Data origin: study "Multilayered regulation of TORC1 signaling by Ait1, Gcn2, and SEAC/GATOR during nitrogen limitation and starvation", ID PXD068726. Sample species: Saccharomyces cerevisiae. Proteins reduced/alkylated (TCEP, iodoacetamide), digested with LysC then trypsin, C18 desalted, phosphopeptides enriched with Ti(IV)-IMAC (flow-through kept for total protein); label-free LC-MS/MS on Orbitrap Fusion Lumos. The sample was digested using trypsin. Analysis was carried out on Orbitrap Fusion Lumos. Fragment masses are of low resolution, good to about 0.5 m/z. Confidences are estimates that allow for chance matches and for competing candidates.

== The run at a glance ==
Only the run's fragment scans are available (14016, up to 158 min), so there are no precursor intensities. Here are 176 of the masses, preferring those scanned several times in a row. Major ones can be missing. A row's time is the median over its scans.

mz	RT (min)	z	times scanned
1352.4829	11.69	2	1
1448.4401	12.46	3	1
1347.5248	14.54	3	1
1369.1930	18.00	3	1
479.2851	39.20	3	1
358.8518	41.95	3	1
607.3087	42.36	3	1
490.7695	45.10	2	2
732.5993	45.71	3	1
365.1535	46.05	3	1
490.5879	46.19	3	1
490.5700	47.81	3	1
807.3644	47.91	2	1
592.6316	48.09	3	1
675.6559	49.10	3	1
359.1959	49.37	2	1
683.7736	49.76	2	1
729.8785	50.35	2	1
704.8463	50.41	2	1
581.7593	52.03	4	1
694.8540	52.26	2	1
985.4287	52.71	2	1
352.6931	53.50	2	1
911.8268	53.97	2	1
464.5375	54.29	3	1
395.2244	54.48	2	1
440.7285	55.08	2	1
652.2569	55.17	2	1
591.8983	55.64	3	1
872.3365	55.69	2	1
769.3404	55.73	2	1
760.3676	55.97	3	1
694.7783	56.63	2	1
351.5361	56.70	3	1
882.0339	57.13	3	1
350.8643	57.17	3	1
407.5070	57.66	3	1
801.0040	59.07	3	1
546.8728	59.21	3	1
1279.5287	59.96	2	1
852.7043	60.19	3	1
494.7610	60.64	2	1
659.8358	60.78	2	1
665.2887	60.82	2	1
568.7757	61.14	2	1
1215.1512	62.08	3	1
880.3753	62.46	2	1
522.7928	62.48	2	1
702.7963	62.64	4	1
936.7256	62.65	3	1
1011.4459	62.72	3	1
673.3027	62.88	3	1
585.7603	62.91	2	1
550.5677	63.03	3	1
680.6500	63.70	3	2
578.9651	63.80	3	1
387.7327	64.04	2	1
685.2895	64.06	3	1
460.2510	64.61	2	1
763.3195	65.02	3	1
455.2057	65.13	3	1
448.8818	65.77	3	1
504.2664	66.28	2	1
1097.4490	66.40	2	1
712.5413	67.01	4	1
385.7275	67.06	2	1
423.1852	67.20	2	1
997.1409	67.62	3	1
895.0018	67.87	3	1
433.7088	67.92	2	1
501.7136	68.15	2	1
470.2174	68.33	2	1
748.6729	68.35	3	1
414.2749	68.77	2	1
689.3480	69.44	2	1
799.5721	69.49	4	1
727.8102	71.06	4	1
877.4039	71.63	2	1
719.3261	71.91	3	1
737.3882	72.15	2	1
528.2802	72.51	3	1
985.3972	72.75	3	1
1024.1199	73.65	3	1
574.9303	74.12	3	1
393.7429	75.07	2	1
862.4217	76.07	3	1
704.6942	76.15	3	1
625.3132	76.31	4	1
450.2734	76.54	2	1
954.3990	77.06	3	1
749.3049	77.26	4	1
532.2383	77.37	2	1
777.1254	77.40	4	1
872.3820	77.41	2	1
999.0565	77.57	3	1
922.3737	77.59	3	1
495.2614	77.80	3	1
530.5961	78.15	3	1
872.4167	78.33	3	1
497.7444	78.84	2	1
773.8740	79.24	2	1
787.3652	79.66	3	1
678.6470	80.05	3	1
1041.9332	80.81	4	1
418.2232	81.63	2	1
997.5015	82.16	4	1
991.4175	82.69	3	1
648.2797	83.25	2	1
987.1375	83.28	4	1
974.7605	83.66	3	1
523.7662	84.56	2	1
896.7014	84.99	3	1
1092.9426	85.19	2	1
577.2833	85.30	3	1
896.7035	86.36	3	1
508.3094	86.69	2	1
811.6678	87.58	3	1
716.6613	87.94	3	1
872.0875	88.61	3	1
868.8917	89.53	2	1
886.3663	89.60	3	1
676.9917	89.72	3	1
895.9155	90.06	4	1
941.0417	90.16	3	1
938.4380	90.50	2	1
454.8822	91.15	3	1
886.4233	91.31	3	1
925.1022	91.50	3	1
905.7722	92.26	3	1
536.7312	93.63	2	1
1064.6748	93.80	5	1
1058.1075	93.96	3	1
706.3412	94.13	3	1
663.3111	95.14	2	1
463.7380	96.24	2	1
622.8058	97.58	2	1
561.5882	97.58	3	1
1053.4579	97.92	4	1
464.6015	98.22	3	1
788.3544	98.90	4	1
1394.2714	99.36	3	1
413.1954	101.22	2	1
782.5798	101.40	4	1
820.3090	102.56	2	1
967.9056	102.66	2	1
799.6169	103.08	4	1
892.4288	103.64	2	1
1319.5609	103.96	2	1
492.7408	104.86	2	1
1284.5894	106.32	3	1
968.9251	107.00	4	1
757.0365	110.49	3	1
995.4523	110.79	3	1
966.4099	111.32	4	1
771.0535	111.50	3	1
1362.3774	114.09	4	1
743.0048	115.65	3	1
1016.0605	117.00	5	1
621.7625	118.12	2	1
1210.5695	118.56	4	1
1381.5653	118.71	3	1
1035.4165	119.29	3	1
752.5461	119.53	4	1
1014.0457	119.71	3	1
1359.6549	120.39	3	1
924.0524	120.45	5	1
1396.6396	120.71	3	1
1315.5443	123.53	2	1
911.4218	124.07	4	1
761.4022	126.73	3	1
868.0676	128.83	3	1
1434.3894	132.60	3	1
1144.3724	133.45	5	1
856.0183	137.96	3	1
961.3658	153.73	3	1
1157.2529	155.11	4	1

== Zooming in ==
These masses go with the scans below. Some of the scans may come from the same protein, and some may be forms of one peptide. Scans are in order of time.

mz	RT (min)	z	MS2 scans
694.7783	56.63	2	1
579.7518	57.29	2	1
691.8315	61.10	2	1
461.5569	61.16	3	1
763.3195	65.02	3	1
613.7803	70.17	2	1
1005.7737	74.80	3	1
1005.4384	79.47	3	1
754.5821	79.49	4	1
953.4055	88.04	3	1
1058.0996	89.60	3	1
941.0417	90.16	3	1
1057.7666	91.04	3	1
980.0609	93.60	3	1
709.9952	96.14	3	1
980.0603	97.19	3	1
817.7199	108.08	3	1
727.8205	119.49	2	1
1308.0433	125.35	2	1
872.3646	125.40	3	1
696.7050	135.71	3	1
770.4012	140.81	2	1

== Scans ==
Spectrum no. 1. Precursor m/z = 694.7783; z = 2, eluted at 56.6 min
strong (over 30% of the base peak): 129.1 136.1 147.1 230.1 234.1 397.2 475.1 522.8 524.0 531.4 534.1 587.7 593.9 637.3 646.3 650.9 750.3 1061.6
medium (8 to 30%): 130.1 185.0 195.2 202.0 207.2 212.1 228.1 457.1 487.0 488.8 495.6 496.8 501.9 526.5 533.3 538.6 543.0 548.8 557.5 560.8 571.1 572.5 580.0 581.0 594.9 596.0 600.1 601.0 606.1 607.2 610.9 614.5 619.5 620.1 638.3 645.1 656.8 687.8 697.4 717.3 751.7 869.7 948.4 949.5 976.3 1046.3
Peptide candidates:
1. DNLS(ph)ESEHYSK (prob. 95%)
Source protein: Membrane-anchored lipid-binding protein LAM1 (LAM1, P38851)
Ion assignments:
m/z 230.1: b2
m/z 129.1: y1-H2O
m/z 234.1: y2
m/z 637.3: y10 2+
m/z 397.2: y3
m/z 646.3: parent-H3PO4 2+
m/z 750.3: y6
m/z 147.1: y1
m/z 531.4: y9-H3PO4 2+
m/z 534.1: y4
m/z 136.1: immonium Y
m/z 1061.6: y9-H3PO4
m/z 948.4: y8-H3PO4
m/z 496.8: b8 2+
m/z 1046.3: y8
m/z 949.5: y8-H3PO4 M+1
m/z 202.0: a2
m/z 212.1: b2-H2O

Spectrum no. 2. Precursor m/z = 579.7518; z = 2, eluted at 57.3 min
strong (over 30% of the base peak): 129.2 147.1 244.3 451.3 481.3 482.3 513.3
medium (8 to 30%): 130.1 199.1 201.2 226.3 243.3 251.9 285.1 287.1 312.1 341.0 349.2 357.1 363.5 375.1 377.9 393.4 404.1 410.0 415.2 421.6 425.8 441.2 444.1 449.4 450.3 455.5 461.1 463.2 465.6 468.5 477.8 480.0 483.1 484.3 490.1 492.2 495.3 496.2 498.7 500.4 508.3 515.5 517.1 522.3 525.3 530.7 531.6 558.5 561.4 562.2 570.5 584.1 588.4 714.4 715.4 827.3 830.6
Peptide candidates:
1. QSLSNSS(ph)PMK (prob. 55%)
2. AERDELMS(ph)K (prob. 5%)
Source protein: Origin recognition complex subunit 6 (ORC6, P38826), if the peptide is right
Ion assignments (top candidate):
m/z 129.2: y1-H2O
m/z 147.1: y1
m/z 830.6: y7

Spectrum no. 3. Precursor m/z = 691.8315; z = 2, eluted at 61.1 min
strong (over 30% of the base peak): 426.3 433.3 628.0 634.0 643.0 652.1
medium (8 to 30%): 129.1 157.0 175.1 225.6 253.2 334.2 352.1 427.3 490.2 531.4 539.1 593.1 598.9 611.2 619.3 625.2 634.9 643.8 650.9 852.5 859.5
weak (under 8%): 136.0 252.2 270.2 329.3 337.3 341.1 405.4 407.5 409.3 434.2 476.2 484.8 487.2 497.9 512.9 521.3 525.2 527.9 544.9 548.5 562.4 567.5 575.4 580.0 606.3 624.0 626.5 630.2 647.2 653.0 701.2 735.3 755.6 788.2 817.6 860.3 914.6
Peptide candidates:
1. RLSS(ph)PLTDSGNR (prob. 65%)
2. RLS(ph)SPLTDSGNR (prob. 20%)
Source protein: tRNA (uracil(54)-C(5))-methyltransferase (TRM2, P33753)
Ion assignments (top candidate):
m/z 643.0: parent-H3PO4 2+
m/z 433.3: y4
m/z 426.3: b4-H3PO4
m/z 859.5: y8
m/z 253.2: b2-NH3
m/z 175.1: y1
m/z 129.1: a1
m/z 852.5: b8-H3PO4
m/z 157.0: y1-H2O
m/z 270.2: b2
m/z 860.3: y8 M+1
m/z 434.2: y4 M+1
m/z 252.2: b2-H2O

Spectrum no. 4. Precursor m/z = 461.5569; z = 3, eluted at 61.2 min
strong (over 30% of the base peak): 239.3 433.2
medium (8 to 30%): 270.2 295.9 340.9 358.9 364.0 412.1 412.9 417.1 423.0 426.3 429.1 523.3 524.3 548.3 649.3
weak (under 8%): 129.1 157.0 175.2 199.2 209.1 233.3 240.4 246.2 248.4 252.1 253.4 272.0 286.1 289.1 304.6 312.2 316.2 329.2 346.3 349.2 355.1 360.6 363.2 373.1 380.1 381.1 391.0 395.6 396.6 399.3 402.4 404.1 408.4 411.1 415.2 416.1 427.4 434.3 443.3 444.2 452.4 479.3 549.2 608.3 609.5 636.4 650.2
Peptide candidates:
1. RLSS(ph)PLTDSGNR (prob. 65%)
2. RLS(ph)SPLTDSGNR (prob. 30%)
Source protein: tRNA (uracil(54)-C(5))-methyltransferase (TRM2, P33753)
Ion assignments (top candidate):
m/z 433.2: y4
m/z 426.3: b4-H3PO4
m/z 649.3: y6
m/z 548.3: y5
m/z 523.3: b5-H3PO4
m/z 429.1: parent-H3PO4 3+
m/z 270.2: b2
m/z 358.9: b6-H2O 2+
m/z 346.3: y3
m/z 175.2: y1
m/z 549.2: y5 M+1
m/z 650.2: y6 M+1
m/z 434.3: y4 M+1
m/z 636.4: b6-H3PO4
m/z 415.2: y4-H2O
m/z 427.4: b4-H3PO4 M+1
m/z 289.1: y2
m/z 129.1: a1

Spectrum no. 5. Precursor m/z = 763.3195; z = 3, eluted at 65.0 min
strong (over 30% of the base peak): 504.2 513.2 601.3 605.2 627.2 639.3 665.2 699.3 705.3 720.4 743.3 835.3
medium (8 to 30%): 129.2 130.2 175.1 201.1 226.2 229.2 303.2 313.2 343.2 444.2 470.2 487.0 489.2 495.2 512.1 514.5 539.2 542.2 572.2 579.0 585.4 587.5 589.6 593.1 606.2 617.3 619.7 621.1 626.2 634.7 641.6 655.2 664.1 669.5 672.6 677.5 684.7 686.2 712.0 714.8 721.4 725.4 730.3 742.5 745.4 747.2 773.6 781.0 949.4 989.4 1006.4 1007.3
Peptide candidates:
1. LDNTS(ph)IANSNGNGNDDTSNQR with an M+1 precursor (prob. 45%)
2. LDNTSIANS(ph)NGNGNDDTSNQR with an M+1 precursor (prob. 45%)
3. LDNT(ph)SIANSNGNGNDDTSNQR with an M+1 precursor (prob. 5%)
Source protein: Negative regulator of RAS-cAMP pathway (MKS1, P34072)
Ion assignments (top candidate):
m/z 605.2: y5
m/z 720.4: y6
m/z 504.2: y4
m/z 513.2: b5-H3PO4
m/z 835.3: y7
m/z 1006.4: y9
m/z 175.1: y1
m/z 721.4: y6 M+1
m/z 343.2: b3
m/z 229.2: b2
m/z 606.2: y5 M+1
m/z 1007.3: y9 M+1
m/z 730.3: parent-H3PO4 3+
m/z 444.2: b4
m/z 303.2: y2
m/z 949.4: y8
m/z 201.1: a2
m/z 989.4: y9-NH3

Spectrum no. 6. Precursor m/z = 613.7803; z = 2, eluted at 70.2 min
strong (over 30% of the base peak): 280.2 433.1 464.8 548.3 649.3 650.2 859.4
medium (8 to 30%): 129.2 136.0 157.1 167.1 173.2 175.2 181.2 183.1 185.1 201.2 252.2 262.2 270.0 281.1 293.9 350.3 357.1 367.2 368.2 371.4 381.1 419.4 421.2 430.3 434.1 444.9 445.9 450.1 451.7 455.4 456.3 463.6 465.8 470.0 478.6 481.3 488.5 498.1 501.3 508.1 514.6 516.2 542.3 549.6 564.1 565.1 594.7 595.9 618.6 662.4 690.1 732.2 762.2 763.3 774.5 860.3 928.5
Peptide candidates:
1. LSS(ph)PLTDSGNR (prob. 85%)
2. LS(ph)SPLTDSGNR (prob. 10%)
Source protein: tRNA (uracil(54)-C(5))-methyltransferase (TRM2, P33753)
Ion assignments (top candidate):
m/z 649.3: y6
m/z 464.8: y9-H3PO4 2+
m/z 859.4: y8
m/z 433.1: y4
m/z 548.3: y5
m/z 650.2: y6 M+1
m/z 430.3: y8 2+
m/z 860.3: y8 M+1
m/z 173.2: a2
m/z 201.2: b2
m/z 762.2: y7
m/z 434.1: y4 M+1
m/z 928.5: y9-H3PO4
m/z 368.2: b3
m/z 175.2: y1
m/z 157.1: y1-H2O
m/z 183.1: b2-H2O
m/z 367.2: b4-H3PO4

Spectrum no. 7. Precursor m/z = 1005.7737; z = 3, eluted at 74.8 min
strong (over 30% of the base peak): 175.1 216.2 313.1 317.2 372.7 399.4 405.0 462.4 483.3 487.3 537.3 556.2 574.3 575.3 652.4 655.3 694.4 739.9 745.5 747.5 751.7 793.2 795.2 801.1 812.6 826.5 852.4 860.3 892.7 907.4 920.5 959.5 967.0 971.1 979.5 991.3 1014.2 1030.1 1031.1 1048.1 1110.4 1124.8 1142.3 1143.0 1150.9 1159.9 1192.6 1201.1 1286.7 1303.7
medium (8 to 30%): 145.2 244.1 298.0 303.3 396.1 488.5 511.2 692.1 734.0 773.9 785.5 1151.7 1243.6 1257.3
Peptide candidates:
1. TSQSNVGDAVGNADS(ph)VEFNSEHDSPSKR with an M+1 precursor (prob. 65%)
2. TSQSNVGDAVGNADSVEFNS(ph)EHDSPSKR with an M+1 precursor (prob. 10%)
3. TSQSNVGDAVGNADSVEFNSEHDS(ph)PSKR with an M+1 precursor (prob. 10%)
Source protein: Myo-inositol transporter 1 (ITR1, P30605)
Ion assignments (top candidate):
m/z 574.3: y5
m/z 175.1: y1
m/z 959.5: b10
m/z 317.2: b3
m/z 907.4: y15 2+
m/z 826.5: y7
m/z 1303.7: y11
m/z 487.3: y4
m/z 860.3: b9
m/z 1257.3: y24-H3PO4 2+
m/z 244.1: y4 2+
m/z 303.3: y2

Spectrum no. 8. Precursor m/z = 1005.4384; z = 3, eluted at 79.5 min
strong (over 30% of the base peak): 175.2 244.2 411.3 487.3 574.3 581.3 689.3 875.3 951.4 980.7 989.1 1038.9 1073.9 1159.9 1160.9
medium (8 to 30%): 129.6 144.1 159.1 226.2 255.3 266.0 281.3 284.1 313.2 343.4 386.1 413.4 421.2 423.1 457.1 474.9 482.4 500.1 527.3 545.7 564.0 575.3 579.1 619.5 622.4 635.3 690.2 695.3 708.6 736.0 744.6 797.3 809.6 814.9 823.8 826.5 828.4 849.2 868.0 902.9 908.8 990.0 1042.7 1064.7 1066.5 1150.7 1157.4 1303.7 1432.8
Peptide candidates:
1. TSQS(ph)NVGDAVGNADSVEFNSEHDSPSKR (prob. 40%)
2. TS(ph)QSNVGDAVGNADSVEFNSEHDSPSKR (prob. 40%)
3. T(ph)SQSNVGDAVGNADSVEFNSEHDSPSKR (prob. 15%)
Source protein: Myo-inositol transporter 1 (ITR1, P30605)
Ion assignments (top candidate):
m/z 574.3: y5
m/z 1073.9: y20 2+
m/z 1159.9: y22 2+
m/z 487.3: y4
m/z 175.2: y1
m/z 689.3: y6
m/z 244.2: y4 2+
m/z 1064.7: y20-H2O 2+
m/z 575.3: y5 M+1
m/z 902.9: y16 2+
m/z 1150.7: y22-H2O 2+
m/z 1303.7: y11
m/z 826.5: y7
m/z 386.1: b4-H3PO4
m/z 500.1: b5-H3PO4
m/z 1042.7: y9
m/z 1432.8: y12

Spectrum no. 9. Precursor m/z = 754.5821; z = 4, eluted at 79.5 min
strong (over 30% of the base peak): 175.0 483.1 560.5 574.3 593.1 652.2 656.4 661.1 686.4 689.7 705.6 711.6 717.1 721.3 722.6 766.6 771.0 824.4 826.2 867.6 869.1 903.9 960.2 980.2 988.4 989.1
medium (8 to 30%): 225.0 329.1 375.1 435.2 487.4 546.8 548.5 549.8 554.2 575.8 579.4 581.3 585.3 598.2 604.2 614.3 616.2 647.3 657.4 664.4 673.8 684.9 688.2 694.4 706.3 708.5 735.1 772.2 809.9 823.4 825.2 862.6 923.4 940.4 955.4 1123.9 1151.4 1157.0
Peptide candidates:
1. T(ph)SQSNVGDAVGNADSVEFNSEHDSPSKR with an M+1 precursor (prob. 35%)
2. TSQS(ph)NVGDAVGNADSVEFNSEHDSPSKR with an M+1 precursor (prob. 35%)
3. TS(ph)QSNVGDAVGNADSVEFNSEHDSPSKR with an M+1 precursor (prob. 25%)
Source protein: Myo-inositol transporter 1 (ITR1, P30605)
Ion assignments (top candidate):
m/z 988.4: y18 2+
m/z 574.3: y5
m/z 652.2: y11 2+
m/z 869.1: b8
m/z 867.6: y15 2+
m/z 175.0: y1
m/z 960.2: y17 2+
m/z 689.7: b14-H2O 2+
m/z 826.2: y7
m/z 487.4: y4
m/z 809.9: y14 2+
m/z 940.4: b9
m/z 598.2: b5
m/z 955.4: y8

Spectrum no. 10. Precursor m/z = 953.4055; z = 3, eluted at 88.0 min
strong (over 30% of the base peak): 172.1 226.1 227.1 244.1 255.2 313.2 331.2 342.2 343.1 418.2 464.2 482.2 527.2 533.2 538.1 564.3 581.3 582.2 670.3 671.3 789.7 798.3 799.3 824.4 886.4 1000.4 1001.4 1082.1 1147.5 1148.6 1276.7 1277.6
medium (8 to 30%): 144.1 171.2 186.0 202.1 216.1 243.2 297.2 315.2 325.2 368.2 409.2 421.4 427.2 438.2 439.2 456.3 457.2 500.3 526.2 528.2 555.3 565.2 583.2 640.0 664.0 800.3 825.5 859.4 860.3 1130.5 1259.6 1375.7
Peptide candidates:
1. TS(ph)QSNVGDAVGNADSVEFNSEHDSPSK (prob. 45%)
2. TSQS(ph)NVGDAVGNADSVEFNSEHDSPSK (prob. 25%)
3. TSQSNVGDAVGNADS(ph)VEFNSEHDSPSK (prob. 20%)
4. T(ph)SQSNVGDAVGNADSVEFNSEHDSPSK (prob. 10%)
Source protein: Myo-inositol transporter 1 (ITR1, P30605)
Ion assignments (top candidate):
m/z 1147.5: y10
m/z 1276.7: y11
m/z 418.2: y4
m/z 670.3: y6
m/z 331.2: y3
m/z 1148.6: y10 M+1
m/z 886.4: y8
m/z 1277.6: y11 M+1
m/z 1000.4: y9
m/z 533.2: y5
m/z 1001.4: y9 M+1
m/z 799.3: y7
m/z 789.7: y14 2+
m/z 671.3: y6 M+1
m/z 1259.6: y11-NH3
m/z 1375.7: y12
m/z 1130.5: y10-NH3
m/z 664.0: y19 3+
m/z 500.3: b5-H3PO4
m/z 216.1: y2-H2O

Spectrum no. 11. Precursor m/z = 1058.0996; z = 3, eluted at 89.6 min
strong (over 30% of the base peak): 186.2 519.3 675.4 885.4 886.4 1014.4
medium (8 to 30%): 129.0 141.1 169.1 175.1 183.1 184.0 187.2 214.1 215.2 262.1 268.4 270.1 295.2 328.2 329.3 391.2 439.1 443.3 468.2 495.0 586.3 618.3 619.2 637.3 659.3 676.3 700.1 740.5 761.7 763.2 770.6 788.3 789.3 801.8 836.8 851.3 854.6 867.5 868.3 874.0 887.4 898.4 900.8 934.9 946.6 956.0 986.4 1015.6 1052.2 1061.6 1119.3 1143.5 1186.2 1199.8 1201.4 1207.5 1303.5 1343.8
Peptide candidates:
1. NVDSDEYENHES(ph)DPTSEEEPLGVQESR with an M+1 precursor (prob. 45%)
2. NVDSDEYENHESDPTS(ph)EEEPLGVQESR with an M+1 precursor (prob. 30%)
3. NVDSDEYENHESDPT(ph)SEEEPLGVQESR with an M+1 precursor (prob. 15%)
4. NVDS(ph)DEYENHESDPTSEEEPLGVQESR with an M+1 precursor (prob. 10%)
Source protein: Origin recognition complex subunit 6 (ORC6, P38826)
Ion assignments (top candidate):
m/z 186.2: a2
m/z 885.4: y8
m/z 886.4: y8 M+1
m/z 675.4: y6
m/z 1014.4: y9
m/z 519.3: y4
m/z 214.1: b2
m/z 175.1: y1
m/z 1015.6: y9 M+1
m/z 788.3: y7
m/z 262.1: y2
m/z 867.5: y8-H2O
m/z 443.3: y8 2+
m/z 836.8: y15 2+
m/z 1143.5: y10
m/z 1061.6: y19-H3PO4 2+
m/z 618.3: y5
m/z 391.2: y3

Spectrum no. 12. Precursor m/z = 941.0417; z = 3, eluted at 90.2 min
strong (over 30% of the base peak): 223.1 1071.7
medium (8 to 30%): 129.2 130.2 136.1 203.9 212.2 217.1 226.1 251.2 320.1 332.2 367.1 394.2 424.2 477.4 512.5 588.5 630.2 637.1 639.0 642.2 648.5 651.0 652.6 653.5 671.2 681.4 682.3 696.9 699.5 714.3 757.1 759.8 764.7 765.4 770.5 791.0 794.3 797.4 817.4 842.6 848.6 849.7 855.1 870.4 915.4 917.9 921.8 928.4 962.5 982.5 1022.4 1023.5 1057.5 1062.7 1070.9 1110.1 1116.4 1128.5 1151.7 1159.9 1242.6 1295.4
Peptide candidates:
1. SYSEDPNS(ph)C(cam)LGSALSDHEEEEEAGK with an M+1 precursor (prob. 60%)
2. SYSEDPNSC(cam)LGS(ph)ALSDHEEEEEAGK with an M+1 precursor (prob. 15%)
3. SYS(ph)EDPNSC(cam)LGSALSDHEEEEEAGK with an M+1 precursor (prob. 5%)
Source protein: J protein JJJ2 (JJJ2, P46997)
Ion assignments (top candidate):
m/z 223.1: a2
m/z 1071.7: y19 2+
m/z 251.2: b2
m/z 203.9: y2
m/z 1022.4: y19-H3PO4 2+ or b9-H3PO4
m/z 630.2: y11 2+
m/z 1128.5: y21-H3PO4 2+
m/z 136.1: immonium Y
m/z 1159.9: b21-H3PO4 2+
m/z 794.3: y15 2+

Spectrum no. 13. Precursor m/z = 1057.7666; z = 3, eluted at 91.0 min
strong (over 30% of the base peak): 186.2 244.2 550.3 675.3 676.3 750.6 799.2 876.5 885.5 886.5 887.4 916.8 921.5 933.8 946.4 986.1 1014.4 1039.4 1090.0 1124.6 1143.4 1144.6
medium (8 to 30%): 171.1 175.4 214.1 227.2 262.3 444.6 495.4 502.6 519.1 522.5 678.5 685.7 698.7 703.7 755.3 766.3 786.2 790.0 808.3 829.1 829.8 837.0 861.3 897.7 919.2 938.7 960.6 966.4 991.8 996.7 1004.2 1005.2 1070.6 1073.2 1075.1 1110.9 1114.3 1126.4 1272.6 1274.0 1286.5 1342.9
Peptide candidates:
1. NVDS(ph)DEYENHESDPTSEEEPLGVQESR (prob. 40%)
2. NVDSDEY(ph)ENHESDPTSEEEPLGVQESR (prob. 20%)
3. NVDSDEYENHES(ph)DPTSEEEPLGVQESR (prob. 15%)
4. NVDSDEYENHESDPTS(ph)EEEPLGVQESR (prob. 5%)
Source protein: Origin recognition complex subunit 6 (ORC6, P38826)
Ion assignments (top candidate):
m/z 885.5: y8
m/z 186.2: a2
m/z 886.5: y8 M+1
m/z 750.6: b12 2+
m/z 676.3: y18 3+
m/z 675.3: y6
m/z 1014.4: y9
m/z 1143.4: y10
m/z 1144.6: y10 M+1
m/z 1004.2: a8 or y18-H2O 2+
m/z 1272.6: y11
m/z 837.0: y15 2+
m/z 214.1: b2
m/z 519.1: y4
m/z 897.7: b15-H2O 2+
m/z 1070.6: y19 2+ or b18-H2O 2+

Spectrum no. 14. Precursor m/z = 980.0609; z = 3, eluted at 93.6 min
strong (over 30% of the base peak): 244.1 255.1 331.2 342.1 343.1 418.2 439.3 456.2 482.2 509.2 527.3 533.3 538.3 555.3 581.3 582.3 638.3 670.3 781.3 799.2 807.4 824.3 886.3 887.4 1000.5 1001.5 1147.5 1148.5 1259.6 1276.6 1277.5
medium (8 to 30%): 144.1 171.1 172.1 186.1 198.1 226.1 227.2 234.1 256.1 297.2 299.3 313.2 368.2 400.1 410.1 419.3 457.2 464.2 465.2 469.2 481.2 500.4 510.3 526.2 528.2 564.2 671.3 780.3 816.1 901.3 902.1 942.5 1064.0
Peptide candidates:
1. TS(ph)QSNVGDAVGNADS(ph)VEFNSEHDSPSK (prob. 50%)
2. TSQS(ph)NVGDAVGNADS(ph)VEFNSEHDSPSK (prob. 30%)
3. T(ph)SQSNVGDAVGNADS(ph)VEFNSEHDSPSK (prob. 10%)
4. TS(ph)QS(ph)NVGDAVGNADSVEFNSEHDSPSK (prob. 5%)
Source protein: Myo-inositol transporter 1 (ITR1, P30605)
Ion assignments (top candidate):
m/z 1147.5: y10
m/z 331.2: y3
m/z 418.2: y4
m/z 1276.6: y11
m/z 670.3: y6
m/z 1000.5: y9
m/z 886.3: y8
m/z 1148.5: y10 M+1
m/z 1277.5: y11 M+1
m/z 533.3: y5
m/z 887.4: y8 M+1
m/z 1001.5: y9 M+1
m/z 799.2: y7
m/z 781.3: y22 3+
m/z 816.1: y15-H3PO4 2+
m/z 901.3: y17-H3PO4 2+
m/z 671.3: y6 M+1
m/z 171.1: b2-H3PO4
m/z 234.1: y2
m/z 419.3: y4 M+1
m/z 400.1: y7 2+ or y4-H2O
m/z 299.3: b3-H3PO4
m/z 313.2: y3-H2O

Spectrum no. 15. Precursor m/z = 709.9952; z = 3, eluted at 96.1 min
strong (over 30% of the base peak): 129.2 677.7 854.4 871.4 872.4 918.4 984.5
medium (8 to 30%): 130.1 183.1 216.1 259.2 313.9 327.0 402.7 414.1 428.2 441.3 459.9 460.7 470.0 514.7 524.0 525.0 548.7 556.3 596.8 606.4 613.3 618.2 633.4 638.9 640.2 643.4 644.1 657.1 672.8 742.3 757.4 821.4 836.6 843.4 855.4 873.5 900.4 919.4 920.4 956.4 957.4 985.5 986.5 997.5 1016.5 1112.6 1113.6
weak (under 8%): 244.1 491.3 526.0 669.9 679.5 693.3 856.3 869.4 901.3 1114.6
Peptide candidates:
1. DLRVEEEIKPLDDM(ox)DS(ph)K (prob. 95%)
Source protein: Choline transporter (HNM1, P19807)
Ion assignments:
m/z 129.2: y1-H2O
m/z 871.4: b7
m/z 918.4: y8-H3PO4
m/z 677.7: parent-H3PO4 3+
m/z 854.4: b7-NH3
m/z 984.5: b8
m/z 459.9: y8-H3PO4 2+
m/z 985.5: b8 M+1
m/z 855.4: b7-NH3 M+1
m/z 524.0: y9-H3PO4 2+
m/z 1112.6: b9
m/z 742.3: b6
m/z 216.1: y2-H3PO4
m/z 613.3: b5
m/z 1016.5: y8
m/z 821.4: y7-H3PO4

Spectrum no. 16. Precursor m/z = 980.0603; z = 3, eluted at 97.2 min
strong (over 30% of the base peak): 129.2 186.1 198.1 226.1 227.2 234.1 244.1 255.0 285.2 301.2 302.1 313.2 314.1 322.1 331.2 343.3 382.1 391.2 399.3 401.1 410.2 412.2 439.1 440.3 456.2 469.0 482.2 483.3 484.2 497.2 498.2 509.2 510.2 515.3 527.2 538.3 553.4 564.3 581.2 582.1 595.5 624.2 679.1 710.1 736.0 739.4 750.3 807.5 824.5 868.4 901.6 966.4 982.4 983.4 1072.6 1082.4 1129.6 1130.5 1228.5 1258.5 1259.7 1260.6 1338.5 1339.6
Peptide candidates:
1. TS(ph)QSNVGDAVGNADSVEFNSEHDS(ph)PSK (prob. 45%)
2. TSQS(ph)NVGDAVGNADSVEFNSEHDS(ph)PSK (prob. 40%)
3. T(ph)SQSNVGDAVGNADSVEFNSEHDS(ph)PSK (prob. 5%)
Source protein: Myo-inositol transporter 1 (ITR1, P30605)
Ion assignments (top candidate):
m/z 331.2: y3
m/z 515.3: y5-H3PO4 or y13 3+
m/z 1258.5: y11-H3PO4
m/z 982.4: y9-H3PO4
m/z 1129.6: y10-H3PO4
m/z 966.4: y8
m/z 234.1: y2
m/z 498.2: y4
m/z 807.5: b17-H3PO4 2+
m/z 553.4: y14 3+
m/z 750.3: y6
m/z 868.4: y8-H3PO4
m/z 1130.5: y10-H3PO4 M+1

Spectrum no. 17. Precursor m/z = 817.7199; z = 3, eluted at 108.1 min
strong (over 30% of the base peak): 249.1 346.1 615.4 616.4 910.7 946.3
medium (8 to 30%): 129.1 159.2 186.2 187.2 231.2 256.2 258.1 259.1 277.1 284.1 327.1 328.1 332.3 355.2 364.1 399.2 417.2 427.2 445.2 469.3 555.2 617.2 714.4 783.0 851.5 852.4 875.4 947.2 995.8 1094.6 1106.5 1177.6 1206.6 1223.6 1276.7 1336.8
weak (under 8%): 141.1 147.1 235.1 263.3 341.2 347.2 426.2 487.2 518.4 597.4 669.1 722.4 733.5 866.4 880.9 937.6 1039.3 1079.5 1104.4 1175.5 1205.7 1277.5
Peptide candidates:
1. EFSVAAS(ph)DVELENEHVPWGKK (prob. 95%)
Source protein: Choline transporter (HNM1, P19807)
Ion assignments:
m/z 615.4: y5
m/z 249.1: a2
m/z 946.3: y17-H3PO4 2+
m/z 616.4: y5 M+1
m/z 910.7: y16-H3PO4 2+
m/z 346.1: b3-H2O
m/z 159.2: immonium W
m/z 277.1: b2
m/z 851.5: y7
m/z 332.3: y3
m/z 1094.6: y9
m/z 259.1: b2-H2O
m/z 129.1: y1-H2O
m/z 783.0: y13 2+
m/z 445.2: b4-H2O
m/z 714.4: y6
m/z 1223.6: y10
m/z 1336.8: y11
m/z 258.1: y2-NH3
m/z 852.4: y7 M+1
m/z 364.1: b3
m/z 1206.6: y10-NH3
m/z 426.2: y7 2+
m/z 669.1: y11 2+
m/z 597.4: y5-H2O
m/z 518.4: y4
m/z 147.1: y1
m/z 1039.3: y19-H3PO4 2+
m/z 733.5: y12 2+
m/z 1104.4: b20-H3PO4 2+
m/z 1205.7: y10-H2O

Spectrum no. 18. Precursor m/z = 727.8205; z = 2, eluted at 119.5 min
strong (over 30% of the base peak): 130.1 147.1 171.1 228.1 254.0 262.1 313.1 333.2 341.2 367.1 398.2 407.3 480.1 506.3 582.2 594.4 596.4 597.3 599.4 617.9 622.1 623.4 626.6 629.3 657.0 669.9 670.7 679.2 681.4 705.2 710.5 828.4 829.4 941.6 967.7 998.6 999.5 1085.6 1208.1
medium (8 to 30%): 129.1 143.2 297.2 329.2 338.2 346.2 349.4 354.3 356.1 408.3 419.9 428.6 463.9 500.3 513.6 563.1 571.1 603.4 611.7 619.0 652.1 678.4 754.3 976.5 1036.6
Peptide candidates:
1. S(ph)TTSGLFSNFADK (prob. 50%)
2. ST(ph)TSGLFSNFADK (prob. 40%)
3. STT(ph)SGLFSNFADK (prob. 5%)
Source protein: Negative regulator of RAS-cAMP pathway (MKS1, P34072)
Ion assignments (top candidate):
m/z 681.4: y6
m/z 828.4: y7
m/z 262.1: y2
m/z 998.6: y9
m/z 594.4: y5
m/z 333.2: y3
m/z 171.1: b2-H3PO4
m/z 679.2: parent-H3PO4 2+
m/z 147.1: y1
m/z 829.4: y7 M+1
m/z 341.2: y6 2+
m/z 941.6: y8
m/z 480.1: y4
m/z 1085.6: y10
m/z 500.3: y9 2+
m/z 129.1: y1-H2O

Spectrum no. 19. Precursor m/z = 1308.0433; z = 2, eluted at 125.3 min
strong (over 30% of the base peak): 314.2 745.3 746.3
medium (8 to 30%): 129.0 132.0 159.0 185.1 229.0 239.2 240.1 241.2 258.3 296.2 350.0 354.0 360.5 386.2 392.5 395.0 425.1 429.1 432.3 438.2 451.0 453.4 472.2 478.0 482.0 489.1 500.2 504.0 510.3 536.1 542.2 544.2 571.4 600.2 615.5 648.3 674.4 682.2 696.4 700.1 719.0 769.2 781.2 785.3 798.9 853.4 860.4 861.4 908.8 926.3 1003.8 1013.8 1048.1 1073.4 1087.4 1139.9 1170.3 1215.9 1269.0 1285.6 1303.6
Peptide candidates:
1. QKES(ph)EDEDEDDEIIDPSEWVK (prob. 99%)
Source protein: Maintenance of telomere capping protein 1 (MTC1, P47018)
Ion assignments:
m/z 745.3: y6
m/z 746.3: y6 M+1
m/z 860.4: y7
m/z 432.3: y3
m/z 648.3: y5
m/z 926.3: b7
m/z 240.1: b2-NH3
m/z 159.0: immonium W
m/z 386.2: b3
m/z 1170.3: b9
m/z 861.4: y7 M+1
m/z 682.2: b5
m/z 536.1: b4-NH3
m/z 544.2: y4-NH3
m/z 769.2: a6
m/z 239.2: b2-H2O
m/z 229.0: a2 or y2-NH3

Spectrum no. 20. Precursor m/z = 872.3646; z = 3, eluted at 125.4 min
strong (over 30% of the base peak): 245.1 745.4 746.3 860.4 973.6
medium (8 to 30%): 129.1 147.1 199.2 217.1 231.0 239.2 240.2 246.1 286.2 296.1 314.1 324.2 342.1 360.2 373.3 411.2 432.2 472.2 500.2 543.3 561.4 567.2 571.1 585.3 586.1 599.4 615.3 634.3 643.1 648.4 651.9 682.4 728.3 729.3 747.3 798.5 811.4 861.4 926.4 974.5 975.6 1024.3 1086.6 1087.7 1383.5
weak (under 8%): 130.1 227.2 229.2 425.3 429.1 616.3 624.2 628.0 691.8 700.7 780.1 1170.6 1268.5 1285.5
Same neutral mass as scan 19, at another charge and at about the same time. Shared peaks include scan 19's b5, b7, y3, y5, y6 and y7.
Peptide candidates:
1. QKES(ph)EDEDEDDEIIDPSEWVK (prob. 99%)
Source protein: Maintenance of telomere capping protein 1 (MTC1, P47018)
Ion assignments:
m/z 745.4: y6
m/z 746.3: y6 M+1
m/z 973.6: y8
m/z 860.4: y7
m/z 432.2: y3
m/z 974.5: y8 M+1
m/z 861.4: y7 M+1
m/z 648.4: y5
m/z 373.3: y6 2+
m/z 643.1: b10 2+
m/z 926.4: b7
m/z 599.4: y10-H2O 2+
m/z 472.2: b8-H3PO4 2+
m/z 342.1: b5 2+
m/z 1086.6: y9
m/z 1024.3: b8-NH3
m/z 634.3: b10-H2O 2+
m/z 682.4: b5
m/z 651.9: b11-H3PO4 2+
m/z 129.1: y1-H2O or b2 2+
m/z 1383.5: b11-NH3
m/z 239.2: b2-H2O
m/z 1087.7: y9 M+1
m/z 561.4: y4
m/z 147.1: y1
m/z 700.7: b11 2+
m/z 780.1: b6-NH3
m/z 1285.5: b10
m/z 1268.5: b10-NH3
m/z 691.8: b11-H2O 2+

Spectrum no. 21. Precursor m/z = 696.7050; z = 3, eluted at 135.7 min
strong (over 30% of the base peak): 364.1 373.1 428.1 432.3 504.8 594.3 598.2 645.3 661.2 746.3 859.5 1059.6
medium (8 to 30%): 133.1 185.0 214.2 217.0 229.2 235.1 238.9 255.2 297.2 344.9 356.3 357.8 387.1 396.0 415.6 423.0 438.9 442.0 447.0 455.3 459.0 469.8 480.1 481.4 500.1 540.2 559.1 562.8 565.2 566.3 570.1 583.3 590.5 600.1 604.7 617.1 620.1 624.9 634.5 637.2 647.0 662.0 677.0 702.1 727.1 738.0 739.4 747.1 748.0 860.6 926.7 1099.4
Peptide candidates:
1. VIPPAS(ph)PSQASILTEEVIR with an M+1 precursor (prob. 45%)
2. VIPPASPS(ph)QASILTEEVIR with an M+1 precursor (prob. 35%)
3. VIPPASPSQAS(ph)ILTEEVIR with an M+1 precursor (prob. 5%)
Source protein: THO complex subunit 2 (THO2, P53552)
Ion assignments (top candidate):
m/z 746.3: y6
m/z 859.5: y7
m/z 645.3: y5 or b6
m/z 1059.6: y9
m/z 566.3: y10 2+ or b12-H3PO4 2+
m/z 185.0: a2
m/z 860.6: y7 M+1
m/z 747.1: y6 M+1
m/z 387.1: y3

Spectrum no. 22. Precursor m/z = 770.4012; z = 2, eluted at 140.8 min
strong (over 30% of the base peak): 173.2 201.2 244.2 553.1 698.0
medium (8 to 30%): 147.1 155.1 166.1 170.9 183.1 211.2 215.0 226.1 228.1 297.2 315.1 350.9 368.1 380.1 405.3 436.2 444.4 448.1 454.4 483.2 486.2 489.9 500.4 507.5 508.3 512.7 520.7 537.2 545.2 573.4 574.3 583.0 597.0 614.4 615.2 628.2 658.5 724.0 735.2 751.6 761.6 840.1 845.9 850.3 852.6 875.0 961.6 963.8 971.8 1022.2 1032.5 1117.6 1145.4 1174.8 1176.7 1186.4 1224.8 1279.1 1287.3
Peptide candidates:
1. SLNSS(ph)PLFGLSIPK (prob. 85%)
2. SLNS(ph)SPLFGLSIPK (prob. 10%)
Source protein: DNA polymerase alpha subunit B (POL12, P38121)
Ion assignments (top candidate):
m/z 173.2: a2
m/z 244.2: y2
m/z 201.2: b2
m/z 614.4: y6
m/z 971.8: y9
m/z 297.2: b3-H2O
m/z 444.4: y4
m/z 147.1: y1
m/z 315.1: b3
m/z 183.1: b2-H2O

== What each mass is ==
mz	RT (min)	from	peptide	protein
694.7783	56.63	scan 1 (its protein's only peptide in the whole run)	DNLS(ph)ESEHYSK	LAM1 (rests on one peptide)
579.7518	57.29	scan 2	QSLSNSS(ph)PMK (uncertain)	ORC6, if the peptide is right
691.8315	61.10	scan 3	RLSS(ph)PLTDSGNR (site uncertain)	TRM2
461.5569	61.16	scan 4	RLSS(ph)PLTDSGNR (site uncertain)	TRM2
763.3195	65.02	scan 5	LDNTS(ph)IANSNGNGNDDTSNQR with an M+1 precursor (site uncertain)	MKS1
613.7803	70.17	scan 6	LSS(ph)PLTDSGNR (site uncertain)	TRM2
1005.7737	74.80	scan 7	TSQSNVGDAVGNADS(ph)VEFNSEHDSPSKR with an M+1 precursor (site uncertain)	ITR1
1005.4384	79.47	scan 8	TSQS(ph)NVGDAVGNADSVEFNSEHDSPSKR (site uncertain)	ITR1
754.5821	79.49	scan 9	T(ph)SQSNVGDAVGNADSVEFNSEHDSPSKR with an M+1 precursor (site uncertain)	ITR1
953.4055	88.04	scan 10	TS(ph)QSNVGDAVGNADSVEFNSEHDSPSK (site uncertain)	ITR1
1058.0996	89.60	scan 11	NVDSDEYENHES(ph)DPTSEEEPLGVQESR with an M+1 precursor (site uncertain)	ORC6
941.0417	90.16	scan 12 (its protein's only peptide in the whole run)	SYSEDPNS(ph)C(cam)LGSALSDHEEEEEAGK with an M+1 precursor (site uncertain)	JJJ2 (rests on one peptide)
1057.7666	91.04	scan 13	NVDS(ph)DEYENHESDPTSEEEPLGVQESR (site uncertain)	ORC6
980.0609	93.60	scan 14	TS(ph)QSNVGDAVGNADS(ph)VEFNSEHDSPSK (site uncertain)	ITR1
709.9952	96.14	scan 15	DLRVEEEIKPLDDM(ox)DS(ph)K	HNM1
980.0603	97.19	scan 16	TS(ph)QSNVGDAVGNADSVEFNSEHDS(ph)PSK (site uncertain)	ITR1
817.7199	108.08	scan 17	EFSVAAS(ph)DVELENEHVPWGKK	HNM1
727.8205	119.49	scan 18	S(ph)TTSGLFSNFADK (site uncertain)	MKS1
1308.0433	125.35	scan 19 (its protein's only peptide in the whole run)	QKES(ph)EDEDEDDEIIDPSEWVK	MTC1 (rests on one peptide)
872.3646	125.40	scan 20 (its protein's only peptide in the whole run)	QKES(ph)EDEDEDDEIIDPSEWVK	MTC1 (rests on one peptide)
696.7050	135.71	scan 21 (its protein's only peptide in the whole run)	VIPPAS(ph)PSQASILTEEVIR with an M+1 precursor (site uncertain)	THO2 (rests on one peptide)
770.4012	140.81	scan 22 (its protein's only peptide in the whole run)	SLNSS(ph)PLFGLSIPK (site uncertain)	POL12 (rests on one peptide)

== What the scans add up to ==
- Scans 3, 4 and 6: 2 peptides of tRNA (uracil(54)-C(5))-methyltransferase (TRM2, P33753). These scans cover residues 90-101 of its 639 residues.
- Scans 5 and 18: 2 peptides of Negative regulator of RAS-cAMP pathway (MKS1, P34072). These scans cover residues 164-176 and 550-570 of its 584 residues.
- Scans 7, 8, 9, 10, 14 and 16: 2 peptides of Myo-inositol transporter 1 (ITR1, P30605). These scans cover residues 12-39 of its 584 residues.
- Scans 15 and 17: 2 peptides of Choline transporter (HNM1, P19807). These scans cover residues 27-43 and 543-563 of its 563 residues.